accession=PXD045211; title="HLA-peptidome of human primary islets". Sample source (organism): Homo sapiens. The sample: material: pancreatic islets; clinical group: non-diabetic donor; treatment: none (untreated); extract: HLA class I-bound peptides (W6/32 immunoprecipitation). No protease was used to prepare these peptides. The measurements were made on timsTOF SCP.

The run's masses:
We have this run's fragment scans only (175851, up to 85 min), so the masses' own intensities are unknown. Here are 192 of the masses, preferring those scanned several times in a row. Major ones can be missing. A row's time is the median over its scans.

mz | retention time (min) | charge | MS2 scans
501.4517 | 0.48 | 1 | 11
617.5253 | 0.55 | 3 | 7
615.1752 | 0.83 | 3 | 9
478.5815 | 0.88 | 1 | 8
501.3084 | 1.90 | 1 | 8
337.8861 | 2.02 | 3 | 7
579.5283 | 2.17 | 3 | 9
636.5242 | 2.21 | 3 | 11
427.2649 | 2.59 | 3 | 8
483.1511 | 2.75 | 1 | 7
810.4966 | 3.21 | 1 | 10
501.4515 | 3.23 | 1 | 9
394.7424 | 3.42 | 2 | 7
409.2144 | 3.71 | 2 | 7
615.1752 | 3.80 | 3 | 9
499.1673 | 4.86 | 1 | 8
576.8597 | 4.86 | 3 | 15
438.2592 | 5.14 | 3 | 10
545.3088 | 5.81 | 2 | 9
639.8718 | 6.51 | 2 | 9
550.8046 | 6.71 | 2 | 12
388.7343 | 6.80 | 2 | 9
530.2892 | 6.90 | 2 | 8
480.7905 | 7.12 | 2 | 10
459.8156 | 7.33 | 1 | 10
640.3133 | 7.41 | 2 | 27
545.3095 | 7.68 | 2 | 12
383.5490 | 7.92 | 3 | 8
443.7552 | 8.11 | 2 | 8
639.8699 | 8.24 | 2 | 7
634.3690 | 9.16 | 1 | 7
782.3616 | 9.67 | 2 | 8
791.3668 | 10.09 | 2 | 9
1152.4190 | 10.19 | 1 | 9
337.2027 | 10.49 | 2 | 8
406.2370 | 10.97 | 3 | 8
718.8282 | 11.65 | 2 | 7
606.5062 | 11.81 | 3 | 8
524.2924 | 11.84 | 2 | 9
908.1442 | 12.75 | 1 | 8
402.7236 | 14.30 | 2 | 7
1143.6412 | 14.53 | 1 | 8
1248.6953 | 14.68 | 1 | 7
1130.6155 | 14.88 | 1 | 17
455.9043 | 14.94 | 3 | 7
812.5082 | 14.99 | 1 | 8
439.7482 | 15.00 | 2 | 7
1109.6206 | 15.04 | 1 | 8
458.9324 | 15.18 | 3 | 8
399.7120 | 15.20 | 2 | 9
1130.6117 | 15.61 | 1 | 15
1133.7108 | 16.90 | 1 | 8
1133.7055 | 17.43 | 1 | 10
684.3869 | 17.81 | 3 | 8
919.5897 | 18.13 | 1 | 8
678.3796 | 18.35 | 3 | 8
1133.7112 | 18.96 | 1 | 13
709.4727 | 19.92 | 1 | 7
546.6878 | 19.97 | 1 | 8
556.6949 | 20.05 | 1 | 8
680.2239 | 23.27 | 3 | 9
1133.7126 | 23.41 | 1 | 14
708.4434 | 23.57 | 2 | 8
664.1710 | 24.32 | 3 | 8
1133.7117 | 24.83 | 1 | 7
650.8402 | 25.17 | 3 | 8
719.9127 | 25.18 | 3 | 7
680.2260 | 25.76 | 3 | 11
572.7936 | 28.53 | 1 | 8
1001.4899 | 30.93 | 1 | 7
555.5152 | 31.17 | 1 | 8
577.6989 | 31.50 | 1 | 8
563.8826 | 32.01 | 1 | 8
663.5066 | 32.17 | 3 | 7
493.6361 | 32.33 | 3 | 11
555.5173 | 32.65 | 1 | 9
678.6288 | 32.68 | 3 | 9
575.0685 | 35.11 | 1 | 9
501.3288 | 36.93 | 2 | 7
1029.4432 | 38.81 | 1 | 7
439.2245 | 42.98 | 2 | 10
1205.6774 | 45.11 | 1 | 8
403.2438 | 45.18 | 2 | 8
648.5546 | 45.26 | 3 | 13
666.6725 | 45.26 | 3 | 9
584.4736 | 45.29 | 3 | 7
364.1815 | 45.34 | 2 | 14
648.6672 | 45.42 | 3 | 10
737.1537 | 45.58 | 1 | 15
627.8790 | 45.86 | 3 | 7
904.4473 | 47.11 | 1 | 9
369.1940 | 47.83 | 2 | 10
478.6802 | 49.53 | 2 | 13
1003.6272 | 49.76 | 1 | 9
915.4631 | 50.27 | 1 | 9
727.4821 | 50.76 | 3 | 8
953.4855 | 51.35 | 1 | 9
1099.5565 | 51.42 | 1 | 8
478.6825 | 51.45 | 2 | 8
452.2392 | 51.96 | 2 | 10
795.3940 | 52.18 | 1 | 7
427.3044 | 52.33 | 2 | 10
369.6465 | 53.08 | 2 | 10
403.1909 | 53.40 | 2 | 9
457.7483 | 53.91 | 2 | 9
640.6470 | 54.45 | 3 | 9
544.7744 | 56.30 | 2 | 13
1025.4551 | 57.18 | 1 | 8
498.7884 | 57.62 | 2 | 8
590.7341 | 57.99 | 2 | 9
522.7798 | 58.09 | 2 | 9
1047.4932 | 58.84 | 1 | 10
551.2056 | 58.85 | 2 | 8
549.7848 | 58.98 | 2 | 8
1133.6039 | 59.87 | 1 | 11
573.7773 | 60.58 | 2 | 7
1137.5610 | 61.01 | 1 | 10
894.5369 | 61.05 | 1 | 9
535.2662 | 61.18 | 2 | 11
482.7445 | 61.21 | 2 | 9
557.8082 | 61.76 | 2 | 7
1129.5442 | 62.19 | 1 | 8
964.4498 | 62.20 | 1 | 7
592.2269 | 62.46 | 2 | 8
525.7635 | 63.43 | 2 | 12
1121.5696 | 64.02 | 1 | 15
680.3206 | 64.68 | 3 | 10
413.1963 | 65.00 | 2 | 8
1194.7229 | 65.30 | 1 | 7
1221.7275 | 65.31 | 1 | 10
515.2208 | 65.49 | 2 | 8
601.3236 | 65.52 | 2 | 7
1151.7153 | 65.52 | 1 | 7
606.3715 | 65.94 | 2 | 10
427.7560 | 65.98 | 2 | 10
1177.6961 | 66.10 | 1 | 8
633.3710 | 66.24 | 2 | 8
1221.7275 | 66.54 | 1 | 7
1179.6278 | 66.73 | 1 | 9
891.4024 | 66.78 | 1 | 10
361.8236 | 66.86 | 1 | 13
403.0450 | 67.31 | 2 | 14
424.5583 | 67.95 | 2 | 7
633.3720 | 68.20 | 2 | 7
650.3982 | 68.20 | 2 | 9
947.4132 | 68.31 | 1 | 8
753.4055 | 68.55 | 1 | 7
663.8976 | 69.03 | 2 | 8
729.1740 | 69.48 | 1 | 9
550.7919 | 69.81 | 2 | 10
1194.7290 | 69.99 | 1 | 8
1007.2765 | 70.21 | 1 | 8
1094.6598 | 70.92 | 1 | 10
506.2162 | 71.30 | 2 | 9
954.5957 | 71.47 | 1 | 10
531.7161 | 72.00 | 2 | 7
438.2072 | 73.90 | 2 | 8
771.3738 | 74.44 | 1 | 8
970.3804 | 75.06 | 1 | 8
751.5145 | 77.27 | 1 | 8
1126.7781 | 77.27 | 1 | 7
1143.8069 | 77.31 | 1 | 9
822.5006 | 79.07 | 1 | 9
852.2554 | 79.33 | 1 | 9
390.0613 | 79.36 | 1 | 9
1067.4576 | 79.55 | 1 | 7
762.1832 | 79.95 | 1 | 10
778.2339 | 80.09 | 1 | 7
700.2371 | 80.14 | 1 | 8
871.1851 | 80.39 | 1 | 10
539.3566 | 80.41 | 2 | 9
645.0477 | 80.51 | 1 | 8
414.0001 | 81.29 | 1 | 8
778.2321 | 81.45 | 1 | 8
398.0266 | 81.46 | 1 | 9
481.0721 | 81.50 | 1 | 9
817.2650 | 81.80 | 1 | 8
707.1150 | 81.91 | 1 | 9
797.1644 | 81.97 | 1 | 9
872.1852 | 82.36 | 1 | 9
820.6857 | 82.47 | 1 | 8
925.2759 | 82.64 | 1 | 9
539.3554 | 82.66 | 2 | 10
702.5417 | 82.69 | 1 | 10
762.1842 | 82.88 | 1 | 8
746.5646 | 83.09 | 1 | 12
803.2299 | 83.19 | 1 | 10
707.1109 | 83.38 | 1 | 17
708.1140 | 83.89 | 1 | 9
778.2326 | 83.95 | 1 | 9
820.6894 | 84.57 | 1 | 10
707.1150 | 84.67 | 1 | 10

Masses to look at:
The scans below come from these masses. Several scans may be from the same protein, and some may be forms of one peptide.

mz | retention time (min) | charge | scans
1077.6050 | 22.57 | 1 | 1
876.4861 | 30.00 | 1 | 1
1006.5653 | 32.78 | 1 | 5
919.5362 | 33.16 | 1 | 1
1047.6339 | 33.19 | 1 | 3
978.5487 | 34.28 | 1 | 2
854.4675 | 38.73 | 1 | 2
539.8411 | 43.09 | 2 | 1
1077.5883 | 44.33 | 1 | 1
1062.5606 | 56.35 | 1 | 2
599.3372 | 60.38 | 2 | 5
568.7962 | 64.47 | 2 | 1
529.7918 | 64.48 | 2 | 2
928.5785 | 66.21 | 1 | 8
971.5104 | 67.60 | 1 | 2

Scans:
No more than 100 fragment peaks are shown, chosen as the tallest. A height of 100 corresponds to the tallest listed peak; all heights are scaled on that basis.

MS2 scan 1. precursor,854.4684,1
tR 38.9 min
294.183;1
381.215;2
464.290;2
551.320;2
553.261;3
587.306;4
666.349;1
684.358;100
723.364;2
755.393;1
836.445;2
Peptide: VAPPVSGDL [99%]
Assigned peaks: 587.306 = y6 | 684.358 = y7 +P | 755.393 = y8 +A | 464.290 = b5 | 551.320 = b6 +S | 723.364 = b8 +GD | 666.349 = y7-H2O | 836.445 = precursor-H2O | 294.183 = internal PPV | 381.215 = internal PPVS | 553.261 = internal PPVSGD

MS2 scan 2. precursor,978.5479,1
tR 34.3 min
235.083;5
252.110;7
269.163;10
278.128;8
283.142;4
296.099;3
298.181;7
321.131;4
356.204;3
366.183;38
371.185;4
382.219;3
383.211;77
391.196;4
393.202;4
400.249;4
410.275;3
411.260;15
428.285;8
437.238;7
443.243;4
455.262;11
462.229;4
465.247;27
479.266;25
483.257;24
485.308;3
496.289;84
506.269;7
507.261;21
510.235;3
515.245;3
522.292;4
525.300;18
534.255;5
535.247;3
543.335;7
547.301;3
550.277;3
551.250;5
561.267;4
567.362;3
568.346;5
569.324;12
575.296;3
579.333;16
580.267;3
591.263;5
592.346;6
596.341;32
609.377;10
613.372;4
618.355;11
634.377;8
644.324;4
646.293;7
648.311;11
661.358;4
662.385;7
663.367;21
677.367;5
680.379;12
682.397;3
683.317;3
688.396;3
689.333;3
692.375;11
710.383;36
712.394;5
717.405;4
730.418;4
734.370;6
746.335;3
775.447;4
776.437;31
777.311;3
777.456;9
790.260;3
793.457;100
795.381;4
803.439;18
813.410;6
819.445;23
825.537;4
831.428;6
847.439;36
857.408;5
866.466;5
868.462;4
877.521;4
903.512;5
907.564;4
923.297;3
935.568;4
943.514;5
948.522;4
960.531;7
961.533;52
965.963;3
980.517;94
Peptide: GQPSIINHI [99%]
Assigned peaks: 269.163 = y2 +HI | 383.211 = y3 +N | 496.289 = y4 +I | 609.377 = y5 +I | 793.457 = y7 +PS | 283.142 = b3 +GQP | 483.257 = b5 +SI | 596.341 = b6 +I | 710.383 = b7 +N | 847.439 = b8 +H | 479.266 = y4-NH3 | 592.346 = y5-NH3 | 775.447 = y7-H2O | 776.437 = y7-NH3 | 903.512 = y8-H2O | 465.247 = b5-H2O | 692.375 = b7-H2O | 455.262 = a5 | 568.346 = a6 | 682.397 = a7 | 819.445 = a8 | 960.531 = precursor-H2O | 961.533 = precursor-NH3 | 252.110 = internal NH | 298.181 = internal PSI | 411.260 = internal PSII | 525.300 = internal PSIIN

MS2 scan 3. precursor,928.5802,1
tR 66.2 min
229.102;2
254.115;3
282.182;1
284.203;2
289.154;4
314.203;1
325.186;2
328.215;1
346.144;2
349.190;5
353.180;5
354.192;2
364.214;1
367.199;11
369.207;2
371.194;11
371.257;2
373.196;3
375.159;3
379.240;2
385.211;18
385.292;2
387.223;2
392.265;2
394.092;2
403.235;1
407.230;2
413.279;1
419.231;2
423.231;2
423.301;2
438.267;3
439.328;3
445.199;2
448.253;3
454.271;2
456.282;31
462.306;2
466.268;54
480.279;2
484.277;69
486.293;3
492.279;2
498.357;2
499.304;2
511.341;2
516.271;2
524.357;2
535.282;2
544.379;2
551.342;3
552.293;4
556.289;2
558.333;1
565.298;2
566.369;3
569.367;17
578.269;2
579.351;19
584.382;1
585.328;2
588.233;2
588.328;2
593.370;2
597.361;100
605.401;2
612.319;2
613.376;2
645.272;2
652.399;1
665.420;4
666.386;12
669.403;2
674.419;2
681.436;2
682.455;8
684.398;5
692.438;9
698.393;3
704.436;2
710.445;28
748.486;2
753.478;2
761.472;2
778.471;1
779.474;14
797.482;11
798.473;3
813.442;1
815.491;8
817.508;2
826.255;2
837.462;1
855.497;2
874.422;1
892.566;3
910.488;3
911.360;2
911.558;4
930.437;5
Peptide: LPSSVILSL [90%]
Assigned peaks: 544.379 = y5 | 815.491 = y8 +PSS | 385.211 = b4 | 484.277 = b5 +V | 597.361 = b6 +I | 710.445 = b7 +L | 797.482 = b8 +S | 367.199 = b4-H2O | 466.268 = b5-H2O | 579.351 = b6-H2O | 692.438 = b7-H2O | 779.474 = b8-H2O | 456.282 = a5 | 569.367 = a6 | 682.455 = a7 | 911.558 = precursor-NH3 | 371.194 = internal PSSV | 387.223 = internal SSVI | 413.279 = internal SVIL | 798.473 = b8 M+1

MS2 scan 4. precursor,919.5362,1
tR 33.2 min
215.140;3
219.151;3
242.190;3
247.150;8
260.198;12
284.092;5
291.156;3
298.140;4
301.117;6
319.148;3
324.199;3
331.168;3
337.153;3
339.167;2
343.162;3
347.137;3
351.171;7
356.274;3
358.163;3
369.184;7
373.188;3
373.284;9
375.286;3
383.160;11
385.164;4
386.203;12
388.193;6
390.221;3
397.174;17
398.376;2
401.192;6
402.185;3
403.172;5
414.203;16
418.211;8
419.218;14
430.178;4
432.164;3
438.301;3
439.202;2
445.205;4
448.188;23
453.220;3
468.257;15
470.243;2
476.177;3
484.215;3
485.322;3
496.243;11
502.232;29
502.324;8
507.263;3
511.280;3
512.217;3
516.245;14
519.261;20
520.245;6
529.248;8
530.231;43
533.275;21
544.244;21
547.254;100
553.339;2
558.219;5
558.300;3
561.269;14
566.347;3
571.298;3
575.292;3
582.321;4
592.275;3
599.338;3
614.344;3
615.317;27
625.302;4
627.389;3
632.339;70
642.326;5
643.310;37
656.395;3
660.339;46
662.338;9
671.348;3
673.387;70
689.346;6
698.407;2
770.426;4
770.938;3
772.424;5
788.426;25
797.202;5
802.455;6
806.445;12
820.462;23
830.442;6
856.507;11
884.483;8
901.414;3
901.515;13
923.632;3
Peptide: VFGNEIKL [99%]
Assigned peaks: 260.198 = y2 +KL | 373.284 = y3 +I | 502.324 = y4 +E | 673.387 = y6 +GN | 820.462 = y7 +F | 418.211 = b4 | 547.254 = b5 +E | 660.339 = b6 +I | 788.426 = b7 +K | 242.190 = y2-H2O | 599.338 = y5-NH3 | 802.455 = y7-H2O | 529.248 = b5-H2O | 530.231 = b5-NH3 | 642.326 = b6-H2O | 643.310 = b6-NH3 | 770.426 = b7-H2O | 219.151 = a2 | 390.221 = a4 | 519.261 = a5 | 632.339 = a6 | 901.515 = precursor-H2O | 301.117 = internal GNE | 414.203 = internal GNEI | 448.188 = internal FGNE

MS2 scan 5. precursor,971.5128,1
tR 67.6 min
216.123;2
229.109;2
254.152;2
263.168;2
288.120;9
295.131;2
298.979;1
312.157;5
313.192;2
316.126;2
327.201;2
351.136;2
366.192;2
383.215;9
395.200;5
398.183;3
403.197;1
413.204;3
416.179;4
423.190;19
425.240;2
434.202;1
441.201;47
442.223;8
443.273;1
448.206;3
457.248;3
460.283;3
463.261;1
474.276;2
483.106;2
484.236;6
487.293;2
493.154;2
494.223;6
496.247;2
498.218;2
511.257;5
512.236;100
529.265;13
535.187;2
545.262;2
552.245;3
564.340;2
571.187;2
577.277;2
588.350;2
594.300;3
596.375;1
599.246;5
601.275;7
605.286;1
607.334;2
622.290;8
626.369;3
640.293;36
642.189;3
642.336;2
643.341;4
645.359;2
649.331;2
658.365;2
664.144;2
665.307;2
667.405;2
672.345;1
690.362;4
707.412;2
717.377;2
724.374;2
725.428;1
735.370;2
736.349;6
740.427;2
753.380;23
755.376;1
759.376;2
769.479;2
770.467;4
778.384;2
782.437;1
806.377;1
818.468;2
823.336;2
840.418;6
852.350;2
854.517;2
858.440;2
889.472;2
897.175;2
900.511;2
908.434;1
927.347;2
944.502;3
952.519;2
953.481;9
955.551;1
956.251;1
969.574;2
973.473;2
Peptide: [-17.0265]-QLSEAQLSL [99%]
Assigned peaks: 460.283 = y4 | 312.157 = b3 +[-17.0265]-QLS | 441.201 = b4 +E | 512.236 = b5 +A | 640.293 = b6 +Q | 753.380 = b7 +L | 840.418 = b8 +S | 642.336 = y6-H2O | 643.341 = y6-NH3 | 423.190 = b4-H2O | 494.223 = b5-H2O | 622.290 = b6-H2O | 735.370 = b7-H2O | 736.349 = b7-NH3 | 413.204 = a4 | 484.236 = a5 | 953.481 = precursor-H2O | 288.120 = internal SEA | 313.192 = internal AQL | 416.179 = internal SEAQ

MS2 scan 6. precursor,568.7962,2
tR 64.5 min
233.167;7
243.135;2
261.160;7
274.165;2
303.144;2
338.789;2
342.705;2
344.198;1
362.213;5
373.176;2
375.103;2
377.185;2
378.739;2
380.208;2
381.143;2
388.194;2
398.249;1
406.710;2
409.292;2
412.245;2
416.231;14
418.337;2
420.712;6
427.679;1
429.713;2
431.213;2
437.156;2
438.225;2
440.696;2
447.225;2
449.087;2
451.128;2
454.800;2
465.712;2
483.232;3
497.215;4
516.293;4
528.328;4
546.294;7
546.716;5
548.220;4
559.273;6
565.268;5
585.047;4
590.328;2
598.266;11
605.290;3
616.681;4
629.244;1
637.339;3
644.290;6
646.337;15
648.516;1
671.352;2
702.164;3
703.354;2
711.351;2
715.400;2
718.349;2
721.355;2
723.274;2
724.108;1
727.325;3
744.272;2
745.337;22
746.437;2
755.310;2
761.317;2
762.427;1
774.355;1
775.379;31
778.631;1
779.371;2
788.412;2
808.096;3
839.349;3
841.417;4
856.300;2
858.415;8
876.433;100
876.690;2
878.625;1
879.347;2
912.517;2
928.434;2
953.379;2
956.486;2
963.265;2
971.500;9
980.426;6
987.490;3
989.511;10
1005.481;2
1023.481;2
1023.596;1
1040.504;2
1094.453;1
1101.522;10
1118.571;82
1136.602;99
Peptide: FLTEMVHFI [99%]
Assigned peaks: 416.231 = y3 +HFI | 646.337 = y5 +MV | 775.379 = y6 +E | 388.194 = y6²⁺ | 876.433 = y7 +T | 989.511 = y8 +L | 261.160 = b2 +FL | 362.213 = b3 +T | 721.355 = b6 +EMV | 858.415 = b7 +H | 429.713 = b7²⁺ | 1005.481 = b8 +F | 971.500 = y8-H2O | 344.198 = b3-H2O | 703.354 = b6-H2O | 420.712 = b7-H2O²⁺ | 233.167 = a2 | 497.215 = internal EMVH

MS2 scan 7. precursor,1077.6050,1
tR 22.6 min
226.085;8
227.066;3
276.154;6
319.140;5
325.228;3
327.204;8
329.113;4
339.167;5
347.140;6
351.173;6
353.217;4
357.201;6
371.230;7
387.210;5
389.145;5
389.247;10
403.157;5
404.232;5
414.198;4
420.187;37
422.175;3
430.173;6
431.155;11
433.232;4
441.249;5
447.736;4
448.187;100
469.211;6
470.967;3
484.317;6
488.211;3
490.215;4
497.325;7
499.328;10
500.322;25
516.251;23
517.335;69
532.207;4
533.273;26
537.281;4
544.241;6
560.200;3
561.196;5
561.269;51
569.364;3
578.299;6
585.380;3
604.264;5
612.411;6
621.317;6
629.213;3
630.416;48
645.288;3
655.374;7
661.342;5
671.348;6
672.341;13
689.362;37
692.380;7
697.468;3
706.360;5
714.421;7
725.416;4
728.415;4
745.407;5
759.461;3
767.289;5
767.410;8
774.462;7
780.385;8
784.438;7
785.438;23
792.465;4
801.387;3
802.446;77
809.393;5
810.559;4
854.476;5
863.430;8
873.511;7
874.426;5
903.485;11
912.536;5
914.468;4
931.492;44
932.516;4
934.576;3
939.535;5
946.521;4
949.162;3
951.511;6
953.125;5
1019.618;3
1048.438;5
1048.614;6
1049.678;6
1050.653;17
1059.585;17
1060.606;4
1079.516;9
Peptide: FGNEIKLEK [99%]
Assigned peaks: 276.154 = y2 +EK | 389.247 = y3 +L | 517.335 = y4 +K | 630.416 = y5 +I | 759.461 = y6 +E | 873.511 = y7 +N | 319.140 = b3 +FGN | 448.187 = b4 +E | 561.269 = b5 +I | 689.362 = b6 +K | 802.446 = b7 +L | 931.492 = b8 +E | 371.230 = y3-H2O | 499.328 = y4-H2O | 612.411 = y5-H2O | 430.173 = b4-H2O | 431.155 = b4-NH3 | 544.241 = b5-NH3 | 671.348 = b6-H2O | 672.341 = b6-NH3 | 784.438 = b7-H2O | 914.468 = b8-NH3 | 420.187 = a4 | 533.273 = a5 | 774.462 = a7 | 903.485 = a8 | 1059.585 = precursor-H2O | 414.198 = internal GNEI | 484.317 = internal EIKL | 1060.606 = precursor-H2O M+1

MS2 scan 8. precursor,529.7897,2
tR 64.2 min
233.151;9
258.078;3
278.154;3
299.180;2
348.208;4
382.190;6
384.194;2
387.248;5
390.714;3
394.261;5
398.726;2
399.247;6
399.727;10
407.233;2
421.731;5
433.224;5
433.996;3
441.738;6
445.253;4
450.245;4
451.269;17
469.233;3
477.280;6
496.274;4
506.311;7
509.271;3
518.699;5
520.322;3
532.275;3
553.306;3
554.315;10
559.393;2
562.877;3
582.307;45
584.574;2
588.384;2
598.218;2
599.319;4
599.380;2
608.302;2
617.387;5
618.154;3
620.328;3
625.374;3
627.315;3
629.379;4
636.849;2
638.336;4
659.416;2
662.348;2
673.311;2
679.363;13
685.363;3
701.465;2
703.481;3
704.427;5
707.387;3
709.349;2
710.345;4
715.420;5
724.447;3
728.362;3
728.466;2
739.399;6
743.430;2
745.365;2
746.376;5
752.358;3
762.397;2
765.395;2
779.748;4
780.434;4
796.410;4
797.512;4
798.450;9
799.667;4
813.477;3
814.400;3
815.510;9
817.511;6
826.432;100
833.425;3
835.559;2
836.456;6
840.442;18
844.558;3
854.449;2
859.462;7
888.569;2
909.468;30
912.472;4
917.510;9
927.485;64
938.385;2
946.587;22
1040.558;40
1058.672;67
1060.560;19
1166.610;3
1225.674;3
Peptide: SLLHMPFTI [99%]
Assigned peaks: 233.151 = y2 +TI | 477.280 = y4 +PF | 608.302 = y5 +M | 745.365 = y6 +H | 451.269 = b4 | 582.307 = b5 +M | 679.363 = b6 +P | 826.432 = b7 +F | 927.485 = b8 +T | 840.442 = y7-H2O | 909.468 = b8-H2O | 554.315 = a5 | 382.190 = internal LHM

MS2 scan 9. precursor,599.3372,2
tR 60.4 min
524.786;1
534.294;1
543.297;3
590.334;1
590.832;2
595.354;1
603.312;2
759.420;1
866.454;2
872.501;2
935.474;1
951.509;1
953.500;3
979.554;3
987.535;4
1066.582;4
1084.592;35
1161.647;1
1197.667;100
Peptide: LPDLRPWTSL [99%]
Assigned peaks: 603.312 = y5 | 759.420 = y6 +R | 872.501 = y7 +L | 987.535 = y8 +D | 1084.592 = y9 +P | 595.354 = b5 | 979.554 = b8 +PWT | 1066.582 = b9 +S | 534.294 = y9-NH3²⁺ | 524.786 = b9-H2O²⁺ | 590.334 = precursor-H2O²⁺ | 590.832 = precursor-NH3²⁺ | 1197.667 = precursor

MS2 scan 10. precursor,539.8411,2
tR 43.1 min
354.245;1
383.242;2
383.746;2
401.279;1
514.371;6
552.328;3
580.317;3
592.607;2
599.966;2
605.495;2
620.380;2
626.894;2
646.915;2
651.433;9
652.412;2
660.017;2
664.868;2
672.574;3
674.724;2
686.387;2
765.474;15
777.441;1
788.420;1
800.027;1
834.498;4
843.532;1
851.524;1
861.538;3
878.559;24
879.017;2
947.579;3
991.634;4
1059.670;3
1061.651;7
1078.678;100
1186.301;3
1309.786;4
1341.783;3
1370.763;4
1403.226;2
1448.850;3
Peptide: SIINHIRIL [99%]
Assigned peaks: 514.371 = y4 | 651.433 = y5 +H | 765.474 = y6 +N | 383.242 = y6²⁺ | 878.559 = y7 +I | 991.634 = y8 +I | 834.498 = b7 | 947.579 = b8 +I | 861.538 = y7-NH3 | 1078.678 = precursor

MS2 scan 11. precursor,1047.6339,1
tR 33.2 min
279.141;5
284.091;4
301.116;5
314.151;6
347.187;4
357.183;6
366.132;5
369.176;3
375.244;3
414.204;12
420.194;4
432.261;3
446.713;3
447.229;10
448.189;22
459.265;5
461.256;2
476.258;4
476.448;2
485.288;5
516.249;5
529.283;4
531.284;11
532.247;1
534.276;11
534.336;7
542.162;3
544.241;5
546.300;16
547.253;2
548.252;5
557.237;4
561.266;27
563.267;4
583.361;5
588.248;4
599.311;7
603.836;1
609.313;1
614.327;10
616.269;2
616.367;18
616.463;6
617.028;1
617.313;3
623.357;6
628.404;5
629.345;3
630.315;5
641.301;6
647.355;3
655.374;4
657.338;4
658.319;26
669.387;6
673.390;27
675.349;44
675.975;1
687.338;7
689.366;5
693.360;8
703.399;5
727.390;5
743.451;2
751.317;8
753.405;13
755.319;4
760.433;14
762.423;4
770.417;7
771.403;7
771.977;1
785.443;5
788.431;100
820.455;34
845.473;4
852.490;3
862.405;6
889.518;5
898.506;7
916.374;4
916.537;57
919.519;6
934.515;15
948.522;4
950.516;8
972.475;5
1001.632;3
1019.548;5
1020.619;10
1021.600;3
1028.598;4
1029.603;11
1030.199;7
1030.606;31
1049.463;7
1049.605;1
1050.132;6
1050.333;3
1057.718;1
Against scan 4, the neutral mass is about 128.10 Da heavier. Recurring here: that scan's y6 and y7. Shifted by that mass: that scan's b4 to 546.300 (b5 here), b5 to 675.349 (b6 here), b6 to 788.431 (b7 here), b7 to 916.537 (b8 here).
Peptide: KVFGNEIKL [99%]
Assigned peaks: 616.367 = y5 | 673.390 = y6 +G | 820.455 = y7 +F | 919.519 = y8 +V | 375.244 = b3 +KVF | 432.261 = b4 +G | 546.300 = b5 +N | 675.349 = b6 +E | 788.431 = b7 +I | 916.537 = b8 +K | 485.288 = y4-NH3 | 655.374 = y6-H2O | 529.283 = b5-NH3 | 657.338 = b6-H2O | 658.319 = b6-NH3 | 770.417 = b7-H2O | 771.403 = b7-NH3 | 898.506 = b8-H2O | 647.355 = a6 | 760.433 = a7 | 1029.603 = precursor-H2O | 1030.606 = precursor-NH3 | 301.116 = internal GNE | 357.183 = internal NEI | 414.204 = internal GNEI | 448.189 = internal FGNE

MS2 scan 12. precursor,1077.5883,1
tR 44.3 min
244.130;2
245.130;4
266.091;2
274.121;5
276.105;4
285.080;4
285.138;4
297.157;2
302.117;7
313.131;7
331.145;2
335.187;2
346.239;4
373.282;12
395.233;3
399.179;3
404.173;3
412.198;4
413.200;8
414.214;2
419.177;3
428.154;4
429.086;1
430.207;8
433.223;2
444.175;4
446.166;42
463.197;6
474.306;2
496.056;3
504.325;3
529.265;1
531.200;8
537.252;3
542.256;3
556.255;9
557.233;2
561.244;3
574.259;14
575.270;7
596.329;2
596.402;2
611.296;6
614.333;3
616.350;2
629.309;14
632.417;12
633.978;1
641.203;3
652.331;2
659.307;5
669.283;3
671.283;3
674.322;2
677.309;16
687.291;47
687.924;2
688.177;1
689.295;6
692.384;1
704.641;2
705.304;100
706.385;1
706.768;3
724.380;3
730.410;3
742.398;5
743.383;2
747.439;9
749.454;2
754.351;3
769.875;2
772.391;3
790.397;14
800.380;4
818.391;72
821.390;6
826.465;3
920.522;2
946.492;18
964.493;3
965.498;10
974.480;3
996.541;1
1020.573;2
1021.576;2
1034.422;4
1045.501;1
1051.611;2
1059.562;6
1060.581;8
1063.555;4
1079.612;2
Peptide: GSWDKMLKI [99%]
Assigned peaks: 373.282 = y3 +LKI | 504.325 = y4 +M | 632.417 = y5 +K | 747.439 = y6 +D | 1020.573 = y8 +SW | 331.145 = b3 +GSW | 446.166 = b4 +D | 574.259 = b5 +K | 705.304 = b6 +M | 818.391 = b7 +L | 946.492 = b8 +K | 730.410 = y6-NH3 | 428.154 = b4-H2O | 556.255 = b5-H2O | 557.233 = b5-NH3 | 687.291 = b6-H2O | 800.380 = b7-H2O | 677.309 = a6 | 790.397 = a7 | 1059.562 = precursor-H2O | 1060.581 = precursor-NH3 | 244.130 = internal DK | 245.130 = internal ML | 274.121 = internal SW | 302.117 = internal WD | 430.207 = internal WDK | 561.244 = internal WDKM | 575.270 = b5 M+1 | 1021.576 = y8 M+1

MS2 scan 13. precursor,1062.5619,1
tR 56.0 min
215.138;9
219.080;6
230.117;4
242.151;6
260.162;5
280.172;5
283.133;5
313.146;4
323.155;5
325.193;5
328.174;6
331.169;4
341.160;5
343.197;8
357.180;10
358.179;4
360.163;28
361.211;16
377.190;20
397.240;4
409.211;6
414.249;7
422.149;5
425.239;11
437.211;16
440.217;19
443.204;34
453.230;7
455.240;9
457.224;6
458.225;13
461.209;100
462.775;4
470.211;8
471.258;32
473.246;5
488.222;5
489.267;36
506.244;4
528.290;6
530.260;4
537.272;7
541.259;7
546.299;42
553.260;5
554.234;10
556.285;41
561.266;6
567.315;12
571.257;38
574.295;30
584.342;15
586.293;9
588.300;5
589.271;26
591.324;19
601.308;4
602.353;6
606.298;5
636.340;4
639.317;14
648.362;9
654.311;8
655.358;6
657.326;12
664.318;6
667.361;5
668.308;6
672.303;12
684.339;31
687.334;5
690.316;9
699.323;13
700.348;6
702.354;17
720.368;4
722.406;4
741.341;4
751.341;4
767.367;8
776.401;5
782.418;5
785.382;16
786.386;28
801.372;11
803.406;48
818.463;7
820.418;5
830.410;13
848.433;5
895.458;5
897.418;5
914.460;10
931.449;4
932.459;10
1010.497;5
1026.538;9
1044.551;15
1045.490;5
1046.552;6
Peptide: TIMDLQTQL [99%]
Assigned peaks: 260.162 = y2 +QL | 361.211 = y3 +T | 489.267 = y4 +Q | 602.353 = y5 +L | 848.433 = y7 +MD | 215.138 = b2 +TI | 461.209 = b4 +MD | 574.295 = b5 +L | 702.354 = b6 +Q | 803.406 = b7 +T | 931.449 = b8 +Q | 242.151 = y2-H2O | 343.197 = y3-H2O | 471.258 = y4-H2O | 584.342 = y5-H2O | 700.348 = y6-NH3 | 830.410 = y7-H2O | 443.204 = b4-H2O | 556.285 = b5-H2O | 684.339 = b6-H2O | 785.382 = b7-H2O | 786.386 = b7-NH3 | 546.299 = a5 | 1044.551 = precursor-H2O | 230.117 = internal QT | 357.180 = internal DLQ | 358.179 = internal QTQ | 360.163 = internal IMD | 458.225 = internal DLQT | 473.246 = internal IMDL | 488.222 = internal MDLQ

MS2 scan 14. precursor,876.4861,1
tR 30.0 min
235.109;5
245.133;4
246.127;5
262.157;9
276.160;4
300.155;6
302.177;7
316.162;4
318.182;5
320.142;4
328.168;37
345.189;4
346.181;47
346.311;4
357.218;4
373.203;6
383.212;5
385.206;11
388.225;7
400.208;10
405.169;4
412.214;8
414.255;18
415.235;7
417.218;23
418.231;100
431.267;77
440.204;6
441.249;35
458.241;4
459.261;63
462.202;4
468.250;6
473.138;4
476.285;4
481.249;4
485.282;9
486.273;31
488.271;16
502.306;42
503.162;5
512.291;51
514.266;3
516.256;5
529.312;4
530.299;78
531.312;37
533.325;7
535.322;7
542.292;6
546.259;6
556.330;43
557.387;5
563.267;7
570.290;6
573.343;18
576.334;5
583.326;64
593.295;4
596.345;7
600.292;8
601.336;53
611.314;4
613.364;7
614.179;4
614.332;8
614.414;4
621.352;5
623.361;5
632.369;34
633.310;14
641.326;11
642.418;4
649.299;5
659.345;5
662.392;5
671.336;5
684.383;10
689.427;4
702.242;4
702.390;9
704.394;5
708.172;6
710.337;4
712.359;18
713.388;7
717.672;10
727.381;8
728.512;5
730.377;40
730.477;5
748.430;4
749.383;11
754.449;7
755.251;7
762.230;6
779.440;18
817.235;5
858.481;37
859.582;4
Peptide: PFTIAAEK [99%]
Assigned peaks: 276.160 = y2 +EK | 418.231 = y4 +AA | 531.312 = y5 +I | 632.369 = y6 +T | 779.440 = y7 +F | 245.133 = b2 +PF | 346.181 = b3 +T | 459.261 = b4 +I | 530.299 = b5 +A | 601.336 = b6 +A | 730.377 = b7 +E | 400.208 = y4-H2O | 614.332 = y6-H2O | 441.249 = b4-H2O | 512.291 = b5-H2O | 583.326 = b6-H2O | 712.359 = b7-H2O | 318.182 = a3 | 431.267 = a4 | 502.306 = a5 | 573.343 = a6 | 702.390 = a7 | 858.481 = precursor-H2O | 357.218 = internal TIAA | 385.206 = internal IAAE

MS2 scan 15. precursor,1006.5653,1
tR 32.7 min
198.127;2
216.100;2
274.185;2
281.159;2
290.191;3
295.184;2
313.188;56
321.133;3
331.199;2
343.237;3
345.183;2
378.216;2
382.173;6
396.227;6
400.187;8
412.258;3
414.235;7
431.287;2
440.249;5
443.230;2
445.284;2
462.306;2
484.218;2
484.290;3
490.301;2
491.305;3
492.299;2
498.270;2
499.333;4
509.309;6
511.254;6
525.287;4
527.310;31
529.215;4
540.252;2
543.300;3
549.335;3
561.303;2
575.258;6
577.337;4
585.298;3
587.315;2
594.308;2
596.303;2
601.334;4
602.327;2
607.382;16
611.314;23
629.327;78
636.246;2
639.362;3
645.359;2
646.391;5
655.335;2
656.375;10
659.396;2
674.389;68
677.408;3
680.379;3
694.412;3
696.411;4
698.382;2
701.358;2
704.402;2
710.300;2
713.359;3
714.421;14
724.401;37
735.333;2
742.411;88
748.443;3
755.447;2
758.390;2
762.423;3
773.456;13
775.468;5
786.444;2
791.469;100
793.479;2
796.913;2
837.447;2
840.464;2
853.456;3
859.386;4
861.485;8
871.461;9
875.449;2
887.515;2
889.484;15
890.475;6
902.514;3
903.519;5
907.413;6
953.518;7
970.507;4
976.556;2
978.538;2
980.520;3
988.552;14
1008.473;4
Peptide: SQPSKTLFV [99%]
Assigned peaks: 607.382 = y5 | 694.412 = y6 +S | 791.469 = y7 +P | 216.100 = b2 +SQ | 400.187 = b4 +PS | 629.327 = b6 +KT | 742.411 = b7 +L | 889.484 = b8 +F | 773.456 = y7-H2O | 902.514 = y8-NH3 | 382.173 = b4-H2O | 511.254 = b5-NH3 | 611.314 = b6-H2O | 724.401 = b7-H2O | 871.461 = b8-H2O | 601.334 = a6 | 714.421 = a7 | 861.485 = a8 | 988.552 = precursor-H2O | 313.188 = internal PSK | 343.237 = internal KTL | 414.235 = internal PSKT | 490.301 = internal KTLF | 674.389 = internal PSKTLF | 602.327 = a6 M+1 | 890.475 = b8 M+1

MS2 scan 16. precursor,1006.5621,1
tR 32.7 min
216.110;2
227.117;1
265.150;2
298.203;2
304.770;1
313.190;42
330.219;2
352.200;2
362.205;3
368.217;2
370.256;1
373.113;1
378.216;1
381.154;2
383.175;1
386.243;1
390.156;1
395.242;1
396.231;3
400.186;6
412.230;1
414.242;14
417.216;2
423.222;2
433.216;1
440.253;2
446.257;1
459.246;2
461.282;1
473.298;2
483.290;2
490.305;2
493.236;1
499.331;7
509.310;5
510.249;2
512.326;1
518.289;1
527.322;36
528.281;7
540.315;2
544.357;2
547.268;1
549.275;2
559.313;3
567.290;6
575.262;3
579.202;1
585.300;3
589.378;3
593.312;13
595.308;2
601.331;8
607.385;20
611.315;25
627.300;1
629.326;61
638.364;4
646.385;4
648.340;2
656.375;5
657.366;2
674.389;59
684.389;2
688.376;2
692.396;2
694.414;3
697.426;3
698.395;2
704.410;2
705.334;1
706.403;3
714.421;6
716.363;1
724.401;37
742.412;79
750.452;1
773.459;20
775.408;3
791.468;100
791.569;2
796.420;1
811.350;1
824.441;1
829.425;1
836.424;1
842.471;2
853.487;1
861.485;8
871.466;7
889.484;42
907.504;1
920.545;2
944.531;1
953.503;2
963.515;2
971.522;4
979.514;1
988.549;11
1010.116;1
Same precursor as scan 15 and at about the same time. Shared peaks include scan 15's b4, b6, b7, b8, y5, y6 and y7.
Peptide: SQPSKTLFV [99%]
Assigned peaks: 265.150 = y2 +FV | 607.385 = y5 +KTL | 694.414 = y6 +S | 791.468 = y7 +P | 400.186 = b4 | 528.281 = b5 +K | 629.326 = b6 +T | 742.412 = b7 +L | 889.484 = b8 +F | 461.282 = y4-H2O | 589.378 = y5-H2O | 773.459 = y7-H2O | 611.315 = b6-H2O | 724.401 = b7-H2O | 871.466 = b8-H2O | 601.331 = a6 | 714.421 = a7 | 861.485 = a8 | 988.549 = precursor-H2O | 313.190 = internal PSK | 362.205 = internal TLF | 414.242 = internal PSKT | 490.305 = internal KTLF | 527.322 = internal PSKTL | 674.389 = internal PSKTLF

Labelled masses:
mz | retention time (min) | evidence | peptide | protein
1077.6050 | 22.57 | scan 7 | FGNEIKLEK | NCL
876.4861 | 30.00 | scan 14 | PFTIAAEK | TAP2
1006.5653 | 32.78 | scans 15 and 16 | SQPSKTLFV | NCL
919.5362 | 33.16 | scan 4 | VFGNEIKL | NCL
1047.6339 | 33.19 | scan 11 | KVFGNEIKL | NCL
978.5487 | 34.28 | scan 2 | GQPSIINHI | BTBD9
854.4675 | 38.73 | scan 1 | VAPPVSGDL | NFE2L1
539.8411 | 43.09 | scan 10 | SIINHIRIL | BTBD9
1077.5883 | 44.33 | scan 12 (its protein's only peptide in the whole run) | GSWDKMLKI | WDR12 (rests on one peptide)
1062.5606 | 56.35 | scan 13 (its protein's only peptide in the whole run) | TIMDLQTQL | ERC1 (rests on one peptide)
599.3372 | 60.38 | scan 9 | LPDLRPWTSL | TAP2
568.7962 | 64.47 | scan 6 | FLTEMVHFI | SDR42E1
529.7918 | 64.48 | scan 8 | SLLHMPFTI | TAP2
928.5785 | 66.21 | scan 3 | LPSSVILSL | SDR42E1
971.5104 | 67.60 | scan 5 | [-17.0265]-QLSEAQLSL | NFE2L1

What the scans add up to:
- Scans 1 and 5: 2 peptides of Endoplasmic reticulum membrane sensor NFE2L1 (NFE2L1, Q14494). These scans cover residues 159-167 and 646-654 of its 772 residues.
- Scans 2 and 10: 2 peptides of BTB/POZ domain-containing protein 9 (BTBD9, Q96Q07). These scans cover residues 327-338 of its 612 residues.
- Scans 3 and 6: 2 peptides of Short-chain dehydrogenase/reductase family 42E member 1 (SDR42E1, Q8WUS8). These scans cover residues 292-300 and 385-393 of its 393 residues.
- Scans 4, 7, 11, 15 and 16: 4 peptides of Nucleolin (NCL, P19338). These scans cover residues 370-380 and 568-576 of its 710 residues.
- Scans 8, 9 and 14: 3 peptides of Antigen peptide transporter 2 (TAP2, Q03519). These scans cover residues 3-12 and 296-308 of its 686 residues.